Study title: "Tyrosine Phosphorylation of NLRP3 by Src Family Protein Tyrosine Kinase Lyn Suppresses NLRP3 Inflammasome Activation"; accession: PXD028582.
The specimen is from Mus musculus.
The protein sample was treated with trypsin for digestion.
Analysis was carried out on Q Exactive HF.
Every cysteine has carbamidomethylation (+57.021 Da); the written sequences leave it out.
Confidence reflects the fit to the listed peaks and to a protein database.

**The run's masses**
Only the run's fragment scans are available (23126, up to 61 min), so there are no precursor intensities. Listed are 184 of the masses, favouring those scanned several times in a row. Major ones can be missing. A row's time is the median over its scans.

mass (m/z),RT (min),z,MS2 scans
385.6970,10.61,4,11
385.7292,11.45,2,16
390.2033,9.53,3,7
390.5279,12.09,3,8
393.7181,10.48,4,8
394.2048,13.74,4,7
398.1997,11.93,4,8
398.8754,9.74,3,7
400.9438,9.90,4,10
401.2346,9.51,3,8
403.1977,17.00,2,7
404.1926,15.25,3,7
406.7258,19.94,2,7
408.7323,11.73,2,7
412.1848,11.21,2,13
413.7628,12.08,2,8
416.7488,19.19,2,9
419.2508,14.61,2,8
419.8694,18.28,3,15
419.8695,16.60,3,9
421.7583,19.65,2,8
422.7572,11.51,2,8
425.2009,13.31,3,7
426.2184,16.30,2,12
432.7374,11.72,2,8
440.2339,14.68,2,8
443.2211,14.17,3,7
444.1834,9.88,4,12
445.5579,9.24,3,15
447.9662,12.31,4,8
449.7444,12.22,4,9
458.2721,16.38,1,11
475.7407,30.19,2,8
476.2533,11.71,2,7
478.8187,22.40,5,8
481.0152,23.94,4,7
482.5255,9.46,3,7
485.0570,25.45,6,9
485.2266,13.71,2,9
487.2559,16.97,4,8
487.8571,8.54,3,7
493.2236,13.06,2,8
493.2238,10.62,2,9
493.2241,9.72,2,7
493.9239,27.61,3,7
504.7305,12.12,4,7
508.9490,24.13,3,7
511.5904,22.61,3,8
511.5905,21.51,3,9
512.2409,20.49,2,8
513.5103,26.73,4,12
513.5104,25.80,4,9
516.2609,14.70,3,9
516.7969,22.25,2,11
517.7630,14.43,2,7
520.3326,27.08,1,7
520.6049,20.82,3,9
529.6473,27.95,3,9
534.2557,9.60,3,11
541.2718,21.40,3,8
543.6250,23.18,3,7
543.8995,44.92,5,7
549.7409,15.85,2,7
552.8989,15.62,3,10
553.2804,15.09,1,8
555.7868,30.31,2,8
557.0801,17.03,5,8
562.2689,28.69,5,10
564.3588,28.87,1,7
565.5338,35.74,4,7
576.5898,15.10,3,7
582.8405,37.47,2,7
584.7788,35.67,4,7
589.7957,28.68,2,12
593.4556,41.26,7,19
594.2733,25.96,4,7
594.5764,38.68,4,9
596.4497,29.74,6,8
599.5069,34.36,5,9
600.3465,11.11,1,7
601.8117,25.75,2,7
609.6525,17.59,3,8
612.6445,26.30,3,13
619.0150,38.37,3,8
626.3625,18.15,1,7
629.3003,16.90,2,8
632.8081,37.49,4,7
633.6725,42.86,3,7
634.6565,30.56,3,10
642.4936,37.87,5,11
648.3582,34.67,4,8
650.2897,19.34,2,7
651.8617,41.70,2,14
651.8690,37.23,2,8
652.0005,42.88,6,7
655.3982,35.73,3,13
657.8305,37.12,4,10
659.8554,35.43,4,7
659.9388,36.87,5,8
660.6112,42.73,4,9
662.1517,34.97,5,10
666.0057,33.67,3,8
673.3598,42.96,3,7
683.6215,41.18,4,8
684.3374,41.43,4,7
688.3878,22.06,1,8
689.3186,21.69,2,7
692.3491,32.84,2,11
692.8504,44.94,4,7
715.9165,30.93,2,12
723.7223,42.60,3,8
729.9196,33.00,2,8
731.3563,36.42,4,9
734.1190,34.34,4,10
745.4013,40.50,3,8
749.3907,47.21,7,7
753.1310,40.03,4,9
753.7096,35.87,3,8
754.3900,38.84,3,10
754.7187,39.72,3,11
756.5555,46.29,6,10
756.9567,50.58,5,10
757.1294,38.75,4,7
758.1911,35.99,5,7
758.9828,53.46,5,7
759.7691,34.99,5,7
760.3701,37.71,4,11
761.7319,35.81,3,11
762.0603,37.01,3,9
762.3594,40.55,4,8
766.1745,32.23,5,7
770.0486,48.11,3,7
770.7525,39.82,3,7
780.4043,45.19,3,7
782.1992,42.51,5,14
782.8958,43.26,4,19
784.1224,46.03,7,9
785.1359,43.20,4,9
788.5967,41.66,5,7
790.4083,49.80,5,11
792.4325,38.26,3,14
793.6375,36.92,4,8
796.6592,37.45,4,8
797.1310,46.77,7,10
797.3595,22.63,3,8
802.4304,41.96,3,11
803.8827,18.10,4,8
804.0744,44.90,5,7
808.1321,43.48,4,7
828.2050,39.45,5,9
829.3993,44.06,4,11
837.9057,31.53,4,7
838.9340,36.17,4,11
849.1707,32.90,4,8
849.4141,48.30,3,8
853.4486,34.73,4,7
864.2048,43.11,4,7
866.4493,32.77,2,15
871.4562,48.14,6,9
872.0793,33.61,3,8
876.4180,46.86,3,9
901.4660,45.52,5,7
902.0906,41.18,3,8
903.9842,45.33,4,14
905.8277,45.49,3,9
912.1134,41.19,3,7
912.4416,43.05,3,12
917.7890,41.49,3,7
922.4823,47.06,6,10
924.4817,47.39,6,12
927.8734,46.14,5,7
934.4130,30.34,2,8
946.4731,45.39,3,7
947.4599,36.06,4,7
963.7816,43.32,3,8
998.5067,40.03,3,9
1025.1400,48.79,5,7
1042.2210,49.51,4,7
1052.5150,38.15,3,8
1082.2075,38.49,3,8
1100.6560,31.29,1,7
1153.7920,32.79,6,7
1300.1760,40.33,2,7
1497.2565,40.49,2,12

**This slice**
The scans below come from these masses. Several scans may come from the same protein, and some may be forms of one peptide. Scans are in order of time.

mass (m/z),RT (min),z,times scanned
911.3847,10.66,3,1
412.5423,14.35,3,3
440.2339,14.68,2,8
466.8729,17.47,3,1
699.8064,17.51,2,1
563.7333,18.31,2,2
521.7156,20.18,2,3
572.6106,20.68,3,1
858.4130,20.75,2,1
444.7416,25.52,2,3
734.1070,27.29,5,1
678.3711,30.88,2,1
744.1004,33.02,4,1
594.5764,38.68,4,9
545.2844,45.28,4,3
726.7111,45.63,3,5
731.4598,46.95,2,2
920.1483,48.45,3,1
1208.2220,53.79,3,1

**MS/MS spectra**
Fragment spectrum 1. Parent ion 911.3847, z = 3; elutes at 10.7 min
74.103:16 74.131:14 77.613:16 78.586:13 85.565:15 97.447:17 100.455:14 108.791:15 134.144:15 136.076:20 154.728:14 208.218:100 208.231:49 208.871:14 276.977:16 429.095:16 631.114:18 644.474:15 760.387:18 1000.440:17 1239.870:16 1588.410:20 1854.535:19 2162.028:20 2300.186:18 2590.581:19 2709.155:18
Annotation: no assignments
Interpretation: no peptide assigned

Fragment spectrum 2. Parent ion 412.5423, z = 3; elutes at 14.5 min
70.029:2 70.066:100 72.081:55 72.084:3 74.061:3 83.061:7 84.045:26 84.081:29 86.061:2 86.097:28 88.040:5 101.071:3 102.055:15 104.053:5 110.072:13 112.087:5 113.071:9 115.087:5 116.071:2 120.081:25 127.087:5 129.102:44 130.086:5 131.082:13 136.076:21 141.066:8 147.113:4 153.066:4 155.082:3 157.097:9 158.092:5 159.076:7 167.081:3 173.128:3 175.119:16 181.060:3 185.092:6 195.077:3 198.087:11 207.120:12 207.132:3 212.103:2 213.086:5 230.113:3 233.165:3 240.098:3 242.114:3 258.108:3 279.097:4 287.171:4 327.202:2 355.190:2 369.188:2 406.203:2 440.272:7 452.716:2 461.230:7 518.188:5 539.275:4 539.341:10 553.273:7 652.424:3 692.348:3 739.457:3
Annotation: no assignments
Interpretation: no confident match

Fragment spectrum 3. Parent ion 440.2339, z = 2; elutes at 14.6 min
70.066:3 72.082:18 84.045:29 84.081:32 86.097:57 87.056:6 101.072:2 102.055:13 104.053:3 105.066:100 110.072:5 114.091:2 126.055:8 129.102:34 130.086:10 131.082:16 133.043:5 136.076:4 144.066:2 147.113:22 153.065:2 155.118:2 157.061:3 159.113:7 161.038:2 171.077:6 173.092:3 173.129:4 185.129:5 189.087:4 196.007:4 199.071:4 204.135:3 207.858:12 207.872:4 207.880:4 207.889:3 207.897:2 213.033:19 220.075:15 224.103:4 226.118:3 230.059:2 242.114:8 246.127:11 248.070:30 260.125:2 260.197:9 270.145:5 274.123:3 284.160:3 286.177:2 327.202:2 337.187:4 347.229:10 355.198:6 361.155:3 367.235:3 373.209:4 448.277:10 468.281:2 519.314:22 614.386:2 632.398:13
Annotation: 147.113 = y1, 260.197 = y2, 347.229 = y3, 448.277 = y4, 519.314 = y5, 632.398 = y6, 248.070 = b2, 361.155 = b3, 129.102 = y1-18, 130.086 = y1-17, 614.386 = y6-18, 230.059 = b2-18, 220.075 = a2, 242.114 = int ATS-18, 260.125 = int ATS, 286.177 = int IAT, 373.209 = int IATS, 84.081 = immonium K-17, 86.097 = immonium L/I, 133.043 = immonium C(cam)
Interpretation: SCIATSIK (99%)
Source protein: E3 ubiquitin-protein ligase RNF125 (Rnf125, Q9D9R0)

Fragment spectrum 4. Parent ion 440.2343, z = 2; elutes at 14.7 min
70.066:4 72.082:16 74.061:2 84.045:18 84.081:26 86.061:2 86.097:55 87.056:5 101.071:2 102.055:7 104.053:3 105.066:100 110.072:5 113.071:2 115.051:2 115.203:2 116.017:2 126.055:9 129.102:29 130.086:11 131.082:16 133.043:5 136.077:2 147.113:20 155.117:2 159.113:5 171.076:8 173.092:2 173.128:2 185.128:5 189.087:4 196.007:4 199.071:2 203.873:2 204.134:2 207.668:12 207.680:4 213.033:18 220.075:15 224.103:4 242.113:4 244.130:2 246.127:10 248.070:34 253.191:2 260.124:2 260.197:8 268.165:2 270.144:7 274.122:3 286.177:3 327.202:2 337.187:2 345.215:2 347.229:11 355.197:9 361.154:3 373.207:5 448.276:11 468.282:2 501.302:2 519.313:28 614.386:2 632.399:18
Same precursor as scan 3 and at about the same time. The peaks in common include that scan's b2, b3, y1, y2, y3, y4, y5 and y6.
Annotation: 147.113 = y1, 260.197 = y2, 347.229 = y3, 448.276 = y4, 519.313 = y5, 632.399 = y6, 248.070 = b2, 361.154 = b3, 129.102 = y1-18, 130.086 = y1-17, 501.302 = y5-18, 614.386 = y6-18, 220.075 = a2, 242.113 = int ATS-18, 260.124 = int ATS, 268.165 = int IAT-18, 286.177 = int IAT, 373.207 = int IATS, 74.061 = immonium T, 84.081 = immonium K-17, 86.097 = immonium L/I, 133.043 = immonium C(cam)
Interpretation: SCIATSIK (99%)
Source protein: E3 ubiquitin-protein ligase RNF125 (Rnf125, Q9D9R0)

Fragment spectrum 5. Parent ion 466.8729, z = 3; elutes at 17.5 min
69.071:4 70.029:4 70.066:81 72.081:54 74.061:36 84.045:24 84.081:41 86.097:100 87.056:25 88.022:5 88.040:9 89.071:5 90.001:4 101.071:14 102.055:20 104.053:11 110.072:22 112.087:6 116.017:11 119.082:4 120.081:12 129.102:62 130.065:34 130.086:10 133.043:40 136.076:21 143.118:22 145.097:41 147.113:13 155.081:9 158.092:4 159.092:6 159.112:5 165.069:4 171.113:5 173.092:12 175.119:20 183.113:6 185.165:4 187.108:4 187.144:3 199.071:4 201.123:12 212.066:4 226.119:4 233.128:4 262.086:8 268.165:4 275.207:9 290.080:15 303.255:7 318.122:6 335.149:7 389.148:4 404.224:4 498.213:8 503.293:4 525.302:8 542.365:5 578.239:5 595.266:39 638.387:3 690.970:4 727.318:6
Annotation: 175.119 = y1, 335.149 = y2, 498.213 = y3, 595.266 = y4, 158.092 = y1-17, 318.122 = y2-17, 578.239 = y4-17, 212.066 = b2-17, 87.056 = a1, 70.066 = immonium P, 74.061 = immonium T, 84.081 = immonium K-17, 112.087 = immonium R-17, 133.043 = immonium C(cam), 136.076 = immonium Y, 159.092 = immonium W
Interpretation: NNKWTCPYCR (80%); or another sequence or form (20%)
Source protein: E3 ubiquitin-protein ligase RNF125 (Rnf125, Q9D9R0), if the peptide is right

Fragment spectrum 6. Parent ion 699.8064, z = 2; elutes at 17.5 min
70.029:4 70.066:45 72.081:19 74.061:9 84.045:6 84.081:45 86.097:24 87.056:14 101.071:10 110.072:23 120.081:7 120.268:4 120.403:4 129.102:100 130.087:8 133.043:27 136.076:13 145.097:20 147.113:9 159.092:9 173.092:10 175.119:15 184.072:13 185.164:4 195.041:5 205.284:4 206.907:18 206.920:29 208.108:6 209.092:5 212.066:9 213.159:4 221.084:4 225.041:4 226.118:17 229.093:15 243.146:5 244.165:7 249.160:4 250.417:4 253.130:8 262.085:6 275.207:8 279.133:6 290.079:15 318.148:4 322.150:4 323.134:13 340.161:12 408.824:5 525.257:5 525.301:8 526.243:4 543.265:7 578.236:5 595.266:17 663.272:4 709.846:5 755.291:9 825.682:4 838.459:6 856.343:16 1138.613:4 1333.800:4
Annotation: 175.119 = y1, 595.266 = y4, 755.291 = y5, 856.343 = y6, 229.093 = b2, 543.265 = b4, 578.236 = y4-17, 212.066 = b2-17, 340.161 = b3-17, 525.257 = b4-18, 526.243 = b4-17, 87.056 = a1, 70.066 = immonium P, 74.061 = immonium T, 84.081 = immonium K-17, 133.043 = immonium C(cam), 136.076 = immonium Y, 159.092 = immonium W
Interpretation: NNKWTCPYCR (99%)
Source protein: E3 ubiquitin-protein ligase RNF125 (Rnf125, Q9D9R0)

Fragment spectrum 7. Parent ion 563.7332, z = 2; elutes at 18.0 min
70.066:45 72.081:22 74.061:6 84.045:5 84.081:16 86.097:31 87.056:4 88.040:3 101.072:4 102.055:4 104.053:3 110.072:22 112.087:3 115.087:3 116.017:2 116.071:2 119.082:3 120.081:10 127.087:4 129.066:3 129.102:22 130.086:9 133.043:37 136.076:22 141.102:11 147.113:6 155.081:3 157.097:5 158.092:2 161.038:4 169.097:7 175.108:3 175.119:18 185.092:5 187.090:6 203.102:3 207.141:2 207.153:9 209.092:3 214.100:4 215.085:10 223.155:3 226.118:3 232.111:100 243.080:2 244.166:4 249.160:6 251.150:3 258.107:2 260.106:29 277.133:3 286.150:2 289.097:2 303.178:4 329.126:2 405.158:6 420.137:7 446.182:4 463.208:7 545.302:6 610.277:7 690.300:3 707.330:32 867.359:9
Annotation: 175.119 = y1, 303.178 = y2, 463.208 = y3, 610.277 = y4, 707.330 = y5, 867.359 = y6, 260.106 = b2, 420.137 = b3, 158.092 = y1-17, 286.150 = y2-17, 446.182 = y3-17, 690.300 = y5-17, 133.043 = a1, 232.111 = a2, 289.097 = int CQ, 405.158 = int CPF, 70.066 = immonium P, 72.081 = immonium V, 84.045 = immonium Q-17, 101.072 = immonium Q, 112.087 = immonium R-17, 120.081 = immonium F
Interpretation: CVCPFCQR (99%)
Source protein: E3 ubiquitin-protein ligase RNF125 (Rnf125, Q9D9R0)

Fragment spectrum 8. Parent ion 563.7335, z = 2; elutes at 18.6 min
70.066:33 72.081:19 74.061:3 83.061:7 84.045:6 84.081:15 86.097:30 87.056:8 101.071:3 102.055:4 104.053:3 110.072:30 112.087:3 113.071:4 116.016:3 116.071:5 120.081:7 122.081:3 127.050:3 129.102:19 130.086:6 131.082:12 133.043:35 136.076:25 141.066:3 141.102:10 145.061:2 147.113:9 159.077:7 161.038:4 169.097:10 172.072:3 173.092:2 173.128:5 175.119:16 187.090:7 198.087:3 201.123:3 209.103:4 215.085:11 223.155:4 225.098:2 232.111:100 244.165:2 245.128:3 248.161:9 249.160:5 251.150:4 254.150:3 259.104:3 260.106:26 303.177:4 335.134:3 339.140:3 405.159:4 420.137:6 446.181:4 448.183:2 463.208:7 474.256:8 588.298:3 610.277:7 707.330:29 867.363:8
The same precursor as scan 7. Recurring here: scan 7's b2, b3, y1, y2, y3, y4, y5 and y6.
Annotation: 175.119 = y1, 303.177 = y2, 463.208 = y3, 610.277 = y4, 707.330 = y5, 867.363 = y6, 260.106 = b2, 420.137 = b3, 446.181 = y3-17, 133.043 = a1, 232.111 = a2, 245.128 = int PF, 405.159 = int CPF, 70.066 = immonium P, 72.081 = immonium V, 84.045 = immonium Q-17, 101.071 = immonium Q, 112.087 = immonium R-17, 120.081 = immonium F
Interpretation: CVCPFCQR (99%)
Source protein: E3 ubiquitin-protein ligase RNF125 (Rnf125, Q9D9R0)

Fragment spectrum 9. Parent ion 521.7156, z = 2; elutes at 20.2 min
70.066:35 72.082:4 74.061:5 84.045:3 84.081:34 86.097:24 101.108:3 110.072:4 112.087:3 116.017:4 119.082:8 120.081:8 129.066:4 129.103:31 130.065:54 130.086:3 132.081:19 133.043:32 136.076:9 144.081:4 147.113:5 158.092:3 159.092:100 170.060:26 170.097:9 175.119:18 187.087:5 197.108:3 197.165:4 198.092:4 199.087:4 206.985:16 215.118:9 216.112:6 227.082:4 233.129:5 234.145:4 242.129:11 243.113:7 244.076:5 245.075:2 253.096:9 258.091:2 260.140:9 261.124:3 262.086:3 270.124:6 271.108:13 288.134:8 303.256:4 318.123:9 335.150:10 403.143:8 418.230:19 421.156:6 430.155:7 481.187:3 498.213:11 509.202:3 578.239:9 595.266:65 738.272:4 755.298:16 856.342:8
Relative to scan 6, this peptide measures about 356.18 Da lighter. Recurring here: that scan's y1, y4, y5 and y6.
Annotation: 175.119 = y1, 335.150 = y2, 498.213 = y3, 595.266 = y4, 755.298 = y5, 856.342 = y6, 288.134 = b2, 158.092 = y1-17, 318.123 = y2-17, 481.187 = y3-17, 578.239 = y4-17, 738.272 = y5-17, 270.124 = b2-18, 430.155 = b3-18, 260.140 = a2, 233.129 = int PY-28, 244.076 = int TC-18, 258.091 = int CP, 261.124 = int PY, 262.086 = int TC, 421.156 = int CPY, 70.066 = immonium P, 74.061 = immonium T, 112.087 = immonium R-17, 133.043 = immonium C(cam), 136.076 = immonium Y, 159.092 = immonium W
Interpretation: WTCPYCR (99%)
Source protein: E3 ubiquitin-protein ligase RNF125 (Rnf125, Q9D9R0)

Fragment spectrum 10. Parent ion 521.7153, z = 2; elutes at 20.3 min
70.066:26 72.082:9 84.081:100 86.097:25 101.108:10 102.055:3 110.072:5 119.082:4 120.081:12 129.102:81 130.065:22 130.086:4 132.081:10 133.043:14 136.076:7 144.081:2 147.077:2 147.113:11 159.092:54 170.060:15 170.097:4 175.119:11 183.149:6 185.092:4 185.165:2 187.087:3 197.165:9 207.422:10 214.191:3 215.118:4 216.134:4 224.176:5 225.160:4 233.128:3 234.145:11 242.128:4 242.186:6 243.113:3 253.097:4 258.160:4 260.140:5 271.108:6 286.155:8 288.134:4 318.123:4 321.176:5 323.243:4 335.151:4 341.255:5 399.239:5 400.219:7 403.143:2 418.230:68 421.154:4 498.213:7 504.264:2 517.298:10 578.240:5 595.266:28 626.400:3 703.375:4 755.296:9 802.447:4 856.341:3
Same precursor as scan 9 and at about the same time. Shared peaks include that scan's b2, y1, y2, y3, y4, y5 and y6.
Annotation: 175.119 = y1, 335.151 = y2, 498.213 = y3, 595.266 = y4, 755.296 = y5, 856.341 = y6, 288.134 = b2, 318.123 = y2-17, 578.240 = y4-17, 260.140 = a2, 421.154 = int CPY, 70.066 = immonium P, 133.043 = immonium C(cam), 136.076 = immonium Y, 159.092 = immonium W
Interpretation: WTCPYCR (99%)
Source protein: E3 ubiquitin-protein ligase RNF125 (Rnf125, Q9D9R0)
Another precursor seems to contribute: KLVWVPSSK [z=2] - 147.113 = y1, 234.145 = y2, 242.186 = b2, 321.176 = y3, 341.255 = b3, 418.230 = y4, 517.298 = y5, 626.400 = b5, 703.375 = y6, 802.447 = y7

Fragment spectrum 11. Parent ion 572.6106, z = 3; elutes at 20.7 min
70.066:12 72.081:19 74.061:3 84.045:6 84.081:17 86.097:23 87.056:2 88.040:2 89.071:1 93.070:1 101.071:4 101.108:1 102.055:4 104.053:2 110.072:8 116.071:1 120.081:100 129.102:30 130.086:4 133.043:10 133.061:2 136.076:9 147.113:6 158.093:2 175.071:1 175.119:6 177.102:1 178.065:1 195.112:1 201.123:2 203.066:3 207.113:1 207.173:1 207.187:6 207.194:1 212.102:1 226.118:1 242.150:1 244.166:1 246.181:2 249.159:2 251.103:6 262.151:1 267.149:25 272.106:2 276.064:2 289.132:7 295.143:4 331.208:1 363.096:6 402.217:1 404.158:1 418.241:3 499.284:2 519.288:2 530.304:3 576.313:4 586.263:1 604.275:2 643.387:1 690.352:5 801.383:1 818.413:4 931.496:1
Annotation: 175.119 = y1, 331.208 = y3, 418.241 = y4, 519.288 = y5, 576.313 = y6, 690.352 = y7, 818.413 = y8, 931.496 = y9, 530.304 = y10^2, 295.143 = b2, 158.093 = y1-17, 801.383 = y8-17, 267.149 = a2, 175.071 = int SD-28, 203.066 = int SD, 242.150 = int IQ, 276.064 = int DC, 289.132 = int CK, 363.096 = int SDC, 402.217 = int CKI, 404.158 = int DCK, 72.081 = immonium V, 74.061 = immonium T, 84.045 = immonium Q-17, 84.081 = immonium K-17, 86.097 = immonium L/I, 87.056 = immonium N, 88.040 = immonium D, 101.071 = immonium Q, 101.108 = immonium K, 120.081 = immonium F, 133.043 = immonium C(cam)
Interpretation: FFSDCKIQNGTSGVR (99%)
Source protein: Heterogeneous nuclear ribonucleoprotein H2 (Hnrnph2, P70333)

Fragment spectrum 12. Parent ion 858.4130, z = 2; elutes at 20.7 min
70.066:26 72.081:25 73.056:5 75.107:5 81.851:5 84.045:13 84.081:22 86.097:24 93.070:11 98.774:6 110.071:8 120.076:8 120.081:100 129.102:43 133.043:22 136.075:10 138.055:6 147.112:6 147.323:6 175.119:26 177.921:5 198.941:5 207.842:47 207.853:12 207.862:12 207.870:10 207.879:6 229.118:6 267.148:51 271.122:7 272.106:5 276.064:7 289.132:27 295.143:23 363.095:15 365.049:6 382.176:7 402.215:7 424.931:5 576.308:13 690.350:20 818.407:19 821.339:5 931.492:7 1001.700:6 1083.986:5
Same neutral mass as scan 11, in a different charge state and at about the same time. Recurring here: that scan's b2, y1, y6, y7, y8 and y9.
Annotation: 175.119 = y1, 576.308 = y6, 690.350 = y7, 818.407 = y8, 931.492 = y9, 295.143 = b2, 382.176 = b3, 267.148 = a2, 276.064 = int DC, 289.132 = int CK, 363.095 = int SDC, 402.215 = int CKI, 72.081 = immonium V, 84.045 = immonium Q-17, 84.081 = immonium K-17, 86.097 = immonium L/I, 120.081 = immonium F, 133.043 = immonium C(cam)
Interpretation: FFSDCKIQNGTSGVR (99%)
Source protein: Heterogeneous nuclear ribonucleoprotein H2 (Hnrnph2, P70333)

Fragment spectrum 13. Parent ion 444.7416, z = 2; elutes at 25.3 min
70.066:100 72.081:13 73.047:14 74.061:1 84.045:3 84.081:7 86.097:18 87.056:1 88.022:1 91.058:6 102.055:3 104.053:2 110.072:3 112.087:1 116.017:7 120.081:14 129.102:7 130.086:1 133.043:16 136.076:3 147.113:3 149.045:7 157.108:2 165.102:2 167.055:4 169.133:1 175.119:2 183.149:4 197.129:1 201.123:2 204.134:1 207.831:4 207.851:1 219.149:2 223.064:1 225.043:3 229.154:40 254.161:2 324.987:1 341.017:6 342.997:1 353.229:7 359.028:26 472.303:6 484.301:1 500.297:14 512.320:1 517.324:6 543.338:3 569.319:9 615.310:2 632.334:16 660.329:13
Annotation: 229.154 = y2, 254.161 = b2, 353.229 = b3, 500.297 = b4, 660.329 = b5, 472.303 = a4, 632.334 = a5, 169.133 = int PV-28, 197.129 = int PV, 70.066 = immonium P, 72.081 = immonium V, 86.097 = immonium L/I, 112.087 = immonium R-17, 120.081 = immonium F, 133.043 = immonium C(cam)
Interpretation: RPVFCPL (75%); or another sequence or form (25%)
Source protein: E3 ubiquitin-protein ligase RNF125 (Rnf125, Q9D9R0), if the peptide is right

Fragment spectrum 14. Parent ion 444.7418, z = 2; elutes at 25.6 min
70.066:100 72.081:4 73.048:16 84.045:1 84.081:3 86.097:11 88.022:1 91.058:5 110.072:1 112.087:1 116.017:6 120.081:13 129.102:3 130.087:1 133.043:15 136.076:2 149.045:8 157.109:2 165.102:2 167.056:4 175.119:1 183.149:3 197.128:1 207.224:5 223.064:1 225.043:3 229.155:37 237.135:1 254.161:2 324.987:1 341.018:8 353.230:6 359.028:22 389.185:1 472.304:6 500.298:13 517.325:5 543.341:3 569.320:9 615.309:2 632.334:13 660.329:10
Annotation: 229.155 = y2, 389.185 = y3, 254.161 = b2, 353.230 = b3, 500.298 = b4, 660.329 = b5, 237.135 = b2-17, 472.304 = a4, 632.334 = a5, 197.128 = int PV, 70.066 = immonium P, 72.081 = immonium V, 86.097 = immonium L/I, 112.087 = immonium R-17, 120.081 = immonium F, 133.043 = immonium C(cam)
Interpretation: RPVFCPL (85%); or another sequence or form (15%)
Source protein: E3 ubiquitin-protein ligase RNF125 (Rnf125, Q9D9R0)

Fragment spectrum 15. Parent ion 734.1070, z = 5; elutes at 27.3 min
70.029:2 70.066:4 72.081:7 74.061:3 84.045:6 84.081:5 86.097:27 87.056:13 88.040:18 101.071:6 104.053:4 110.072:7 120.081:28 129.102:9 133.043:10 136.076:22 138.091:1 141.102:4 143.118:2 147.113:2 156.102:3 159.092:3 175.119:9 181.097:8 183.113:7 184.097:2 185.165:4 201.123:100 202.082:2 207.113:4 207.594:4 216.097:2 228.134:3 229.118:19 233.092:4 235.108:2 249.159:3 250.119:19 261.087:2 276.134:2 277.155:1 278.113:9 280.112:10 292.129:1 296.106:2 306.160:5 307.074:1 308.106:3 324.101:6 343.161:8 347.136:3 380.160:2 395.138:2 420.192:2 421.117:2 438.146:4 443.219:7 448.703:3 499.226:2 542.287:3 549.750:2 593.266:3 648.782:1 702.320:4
Annotation: 175.119 = y1, 306.160 = y2, 443.219 = y3, 542.287 = y4, 702.320 = y5, 420.192 = y6^2, 448.703 = y7^2, 499.226 = y8^2, 549.750 = y9^2, 593.266 = y10^2, 229.118 = b2, 343.161 = b3, 648.782 = y11-17^2, 88.040 = a1, 201.123 = a2, 202.082 = int GGS, 207.113 = int FS-28, 216.097 = int QS, 228.134 = int LN, 235.108 = int FS, 250.119 = int NY-28, 276.134 = int FQ, 278.113 = int NY, 280.112 = int CF-28, 292.129 = int FSG, 296.106 = int YC-28, 308.106 = int CF, 324.101 = int YC, 395.138 = int CFS, 438.146 = int NYC, 72.081 = immonium V, 74.061 = immonium T, 84.045 = immonium Q-17, 86.097 = immonium L/I, 87.056 = immonium N, 101.071 = immonium Q, 104.053 = immonium M, 110.072 = immonium H, 120.081 = immonium F, 133.043 = immonium C(cam), 136.076 = immonium Y
Interpretation: DLNYCFSGMSDHRYGDGGSSFQSTTGHCVHMR (90%)
Source protein: Heterogeneous nuclear ribonucleoprotein H2 (Hnrnph2, P70333)

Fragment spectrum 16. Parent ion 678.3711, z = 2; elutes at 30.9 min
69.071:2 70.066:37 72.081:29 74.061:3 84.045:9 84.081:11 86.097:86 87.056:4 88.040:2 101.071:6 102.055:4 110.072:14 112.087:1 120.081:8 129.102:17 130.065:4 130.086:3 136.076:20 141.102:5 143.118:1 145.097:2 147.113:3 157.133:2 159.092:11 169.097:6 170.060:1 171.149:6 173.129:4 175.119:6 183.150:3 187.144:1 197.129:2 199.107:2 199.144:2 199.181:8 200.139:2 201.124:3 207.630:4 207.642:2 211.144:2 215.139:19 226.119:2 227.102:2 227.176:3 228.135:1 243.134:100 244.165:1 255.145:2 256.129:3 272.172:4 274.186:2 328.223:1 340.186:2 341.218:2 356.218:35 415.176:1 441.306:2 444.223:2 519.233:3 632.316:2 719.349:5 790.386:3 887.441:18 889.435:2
Annotation: 175.119 = y1, 272.172 = y2, 519.233 = y4, 632.316 = y5, 719.349 = y6, 790.386 = y7, 887.441 = y8, 444.223 = y8^2, 243.134 = b2, 356.218 = b3, 255.145 = y2-17, 415.176 = y3-17, 215.139 = a2, 328.223 = a3, 141.102 = int PA-28, 169.097 = int PA, 173.129 = int SL-28, 183.150 = int IP-28, 199.181 = int II-28, 201.124 = int SL, 211.144 = int IP, 227.176 = int II, 256.129 = int PAS, 70.066 = immonium P, 84.045 = immonium E-18, 86.097 = immonium L/I, 102.055 = immonium E, 112.087 = immonium R-17
Interpretation: LEIIPASLSCPR (99%)
Source protein: C-X-C motif chemokine 10 (Cxcl10, P17515)

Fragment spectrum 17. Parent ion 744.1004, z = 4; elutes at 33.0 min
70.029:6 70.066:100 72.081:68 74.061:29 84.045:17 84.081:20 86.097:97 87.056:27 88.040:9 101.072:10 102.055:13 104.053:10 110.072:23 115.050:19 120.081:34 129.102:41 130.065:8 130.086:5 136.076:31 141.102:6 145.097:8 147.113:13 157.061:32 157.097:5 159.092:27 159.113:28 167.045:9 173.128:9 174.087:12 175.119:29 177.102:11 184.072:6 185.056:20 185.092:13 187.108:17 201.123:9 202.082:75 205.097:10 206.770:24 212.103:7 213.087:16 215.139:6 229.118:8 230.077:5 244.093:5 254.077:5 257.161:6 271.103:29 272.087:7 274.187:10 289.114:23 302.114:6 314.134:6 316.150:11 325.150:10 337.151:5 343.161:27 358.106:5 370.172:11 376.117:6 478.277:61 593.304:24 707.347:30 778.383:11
Annotation: 175.119 = y1, 274.187 = y2, 478.277 = y4, 593.304 = y5, 707.347 = y6, 778.383 = y7, 202.082 = b2, 289.114 = b3, 257.161 = y2-17, 184.072 = b2-18, 185.056 = b2-17, 271.103 = b3-18, 272.087 = b3-17, 370.172 = b4-18, 174.087 = a2, 157.097 = int SP-28, 159.113 = int SV-28, 177.102 = int GF-28, 185.092 = int SP, 187.108 = int SV, 201.123 = int VE-28, 205.097 = int GF, 212.103 = int PN, 213.087 = int PD, 229.118 = int VE, 230.077 = int ND, 302.114 = int DW, 314.134 = int PDT, 316.150 = int SVE, 358.106 = int EMD-18, 376.117 = int EMD, 70.066 = immonium P, 72.081 = immonium V, 74.061 = immonium T, 84.045 = immonium E-18, 84.081 = immonium K-17, 86.097 = immonium L/I, 87.056 = immonium N, 88.040 = immonium D, 102.055 = immonium E, 104.053 = immonium M, 110.072 = immonium H, 120.081 = immonium F, 159.092 = immonium W
Interpretation: SNSVEMDWVLKHTGPNSPDTANDGFVR (90%)
Source protein: Heterogeneous nuclear ribonucleoprotein H2 (Hnrnph2, P70333)

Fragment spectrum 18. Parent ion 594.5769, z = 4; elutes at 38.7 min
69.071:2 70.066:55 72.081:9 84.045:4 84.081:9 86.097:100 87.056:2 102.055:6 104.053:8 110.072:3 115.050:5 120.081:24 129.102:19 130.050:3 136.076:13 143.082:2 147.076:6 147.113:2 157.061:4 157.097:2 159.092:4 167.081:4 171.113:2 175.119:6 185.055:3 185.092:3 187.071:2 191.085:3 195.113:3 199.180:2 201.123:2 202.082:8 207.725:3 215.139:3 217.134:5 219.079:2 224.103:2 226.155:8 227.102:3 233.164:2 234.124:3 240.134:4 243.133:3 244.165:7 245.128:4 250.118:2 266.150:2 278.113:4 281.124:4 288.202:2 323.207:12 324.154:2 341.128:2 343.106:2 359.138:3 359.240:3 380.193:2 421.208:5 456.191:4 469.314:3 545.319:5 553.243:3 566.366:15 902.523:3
Annotation: no assignments
Interpretation: not identified

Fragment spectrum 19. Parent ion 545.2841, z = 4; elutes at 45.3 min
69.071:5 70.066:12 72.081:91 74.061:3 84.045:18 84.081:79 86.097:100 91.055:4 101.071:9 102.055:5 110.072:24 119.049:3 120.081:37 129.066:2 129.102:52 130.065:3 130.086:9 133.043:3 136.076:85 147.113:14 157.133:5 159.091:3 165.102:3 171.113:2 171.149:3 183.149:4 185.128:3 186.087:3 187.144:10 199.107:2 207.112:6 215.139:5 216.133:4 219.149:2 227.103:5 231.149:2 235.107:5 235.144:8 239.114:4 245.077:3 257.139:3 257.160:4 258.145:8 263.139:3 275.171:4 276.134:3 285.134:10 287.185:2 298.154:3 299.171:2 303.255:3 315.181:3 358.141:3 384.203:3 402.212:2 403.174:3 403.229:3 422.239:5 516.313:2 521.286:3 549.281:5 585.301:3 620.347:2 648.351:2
Annotation: 147.113 = y1, 74.061 = y1^2, 275.171 = y2, 422.239 = y3, 585.301 = y4, 315.181 = b2, 402.212 = b3, 549.281 = b4, 648.351 = b5, 129.102 = y1-18, 130.086 = y1-17, 257.160 = y2-18, 258.145 = y2-17, 298.154 = b2-17, 384.203 = b3-18, 287.185 = a2, 521.286 = a4, 171.113 = int LG, 186.087 = int GQ, 187.144 = int TL-28, 207.112 = int SF-28, 215.139 = int TL, 235.107 = int SF, 235.144 = int VY-28, 239.114 = int HT, 257.139 = int FH-28, 263.139 = int VY, 276.134 = int FQ, 285.134 = int FH, 299.171 = int LGQ, 72.081 = immonium V, 84.045 = immonium Q-17, 84.081 = immonium K-17, 86.097 = immonium L/I, 101.071 = immonium Q, 110.072 = immonium H, 120.081 = immonium F, 136.076 = immonium Y, 159.091 = immonium W
Interpretation: KWSFVYVFHTLGQYFQK (99%)
Source protein: Transmembrane glycoprotein NMB (Gpnmb, Q99P91)

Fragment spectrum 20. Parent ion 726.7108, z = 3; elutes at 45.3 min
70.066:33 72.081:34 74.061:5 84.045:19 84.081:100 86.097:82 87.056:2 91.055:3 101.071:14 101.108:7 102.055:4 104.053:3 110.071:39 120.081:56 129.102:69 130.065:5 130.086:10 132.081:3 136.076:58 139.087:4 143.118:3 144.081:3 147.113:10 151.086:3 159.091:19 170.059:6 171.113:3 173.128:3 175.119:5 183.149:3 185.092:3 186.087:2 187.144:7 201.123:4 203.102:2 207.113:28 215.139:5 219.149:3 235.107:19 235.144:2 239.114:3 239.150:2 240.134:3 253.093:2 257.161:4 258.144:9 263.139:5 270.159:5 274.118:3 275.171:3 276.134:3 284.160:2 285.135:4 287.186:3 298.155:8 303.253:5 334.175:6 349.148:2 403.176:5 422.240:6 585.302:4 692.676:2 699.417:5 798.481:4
The same neutral mass as scan 19, at another charge and at about the same time. Shared peaks include scan 19's y1, y1^2, y2, y3 and y4.
Annotation: 147.113 = y1, 74.061 = y1^2, 275.171 = y2, 422.240 = y3, 585.302 = y4, 129.102 = y1-18, 130.086 = y1-17, 257.161 = y2-18, 258.144 = y2-17, 298.155 = b2-17, 101.108 = a1, 287.186 = a2, 143.118 = int LG-28, 171.113 = int LG, 186.087 = int GQ, 187.144 = int TL-28, 207.113 = int SF-28, 215.139 = int TL, 235.107 = int SF, 235.144 = int VY-28, 239.114 = int HT, 263.139 = int VY, 274.118 = int WS, 276.134 = int FQ, 285.135 = int FH, 334.175 = int SFV, 349.148 = int GQY, 72.081 = immonium V, 84.045 = immonium Q-17, 84.081 = immonium K-17, 86.097 = immonium L/I, 101.071 = immonium Q, 110.071 = immonium H, 120.081 = immonium F, 136.076 = immonium Y, 159.091 = immonium W
Interpretation: KWSFVYVFHTLGQYFQK (90%)
Source protein: Transmembrane glycoprotein NMB (Gpnmb, Q99P91)

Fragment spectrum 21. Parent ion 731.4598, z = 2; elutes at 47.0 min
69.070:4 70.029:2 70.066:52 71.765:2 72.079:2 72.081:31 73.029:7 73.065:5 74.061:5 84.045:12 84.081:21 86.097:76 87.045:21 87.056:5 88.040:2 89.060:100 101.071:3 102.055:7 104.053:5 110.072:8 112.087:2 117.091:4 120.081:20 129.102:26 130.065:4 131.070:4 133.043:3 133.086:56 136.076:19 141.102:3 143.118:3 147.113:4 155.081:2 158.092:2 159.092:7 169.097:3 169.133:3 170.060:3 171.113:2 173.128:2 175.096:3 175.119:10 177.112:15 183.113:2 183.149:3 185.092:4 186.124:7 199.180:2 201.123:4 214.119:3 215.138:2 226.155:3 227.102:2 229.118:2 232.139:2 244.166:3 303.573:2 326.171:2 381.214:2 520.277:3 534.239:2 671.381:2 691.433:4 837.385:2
Annotation: no assignments
Interpretation: unidentified

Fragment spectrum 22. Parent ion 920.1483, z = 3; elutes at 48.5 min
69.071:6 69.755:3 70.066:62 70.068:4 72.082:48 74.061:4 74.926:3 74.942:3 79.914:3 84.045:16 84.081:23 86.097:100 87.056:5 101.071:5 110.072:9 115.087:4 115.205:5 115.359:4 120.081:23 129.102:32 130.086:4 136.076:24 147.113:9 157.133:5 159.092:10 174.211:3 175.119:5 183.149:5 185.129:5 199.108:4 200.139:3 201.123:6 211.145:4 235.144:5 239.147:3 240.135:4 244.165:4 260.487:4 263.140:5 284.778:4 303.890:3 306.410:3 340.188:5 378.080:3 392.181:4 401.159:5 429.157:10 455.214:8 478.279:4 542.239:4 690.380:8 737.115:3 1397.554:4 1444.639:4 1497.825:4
Annotation: no assignments
Interpretation: unknown

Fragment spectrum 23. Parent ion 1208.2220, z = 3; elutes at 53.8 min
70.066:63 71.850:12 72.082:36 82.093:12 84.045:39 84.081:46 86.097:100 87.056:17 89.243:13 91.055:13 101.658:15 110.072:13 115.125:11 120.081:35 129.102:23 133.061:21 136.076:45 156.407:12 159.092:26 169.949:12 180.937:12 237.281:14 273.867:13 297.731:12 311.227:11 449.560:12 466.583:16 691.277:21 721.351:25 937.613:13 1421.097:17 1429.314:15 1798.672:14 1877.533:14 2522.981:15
Annotation: no assignments
Interpretation: no peptide assigned

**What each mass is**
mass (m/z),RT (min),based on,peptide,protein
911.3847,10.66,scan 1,no label,-
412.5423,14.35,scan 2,no label,-
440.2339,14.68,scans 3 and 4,SCIATSIK,Rnf125
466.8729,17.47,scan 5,NNKWTCPYCR (uncertain),"Rnf125, if the peptide is right"
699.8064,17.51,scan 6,NNKWTCPYCR,Rnf125
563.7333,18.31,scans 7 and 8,CVCPFCQR,Rnf125
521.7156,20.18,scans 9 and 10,WTCPYCR,Rnf125
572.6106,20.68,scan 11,FFSDCKIQNGTSGVR,Hnrnph2
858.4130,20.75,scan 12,FFSDCKIQNGTSGVR,Hnrnph2
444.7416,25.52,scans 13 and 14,RPVFCPL,Rnf125
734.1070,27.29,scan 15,DLNYCFSGMSDHRYGDGGSSFQSTTGHCVHMR,Hnrnph2
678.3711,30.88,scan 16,LEIIPASLSCPR,Cxcl10
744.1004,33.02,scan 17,SNSVEMDWVLKHTGPNSPDTANDGFVR,Hnrnph2
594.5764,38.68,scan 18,no label,-
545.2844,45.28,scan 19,KWSFVYVFHTLGQYFQK,Gpnmb
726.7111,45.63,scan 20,KWSFVYVFHTLGQYFQK,Gpnmb
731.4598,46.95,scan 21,no label,-
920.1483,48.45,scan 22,no label,-
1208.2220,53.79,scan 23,no label,-

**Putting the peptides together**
- Scans 3, 4, 6, 7, 8, 9, 10 and 14: 5 peptides of E3 ubiquitin-protein ligase RNF125 (Rnf125, Q9D9R0). These scans cover residues 59-66, 68-77, 140-147 and 167-173 of its 233 residues. Scans 5 and 13 may belong here too.
- Scans 11, 12, 15 and 17: 3 peptides of Heterogeneous nuclear ribonucleoprotein H2 (Hnrnph2, P70333). These scans cover residues 30-44, 88-114 and 263-294 of its 449 residues.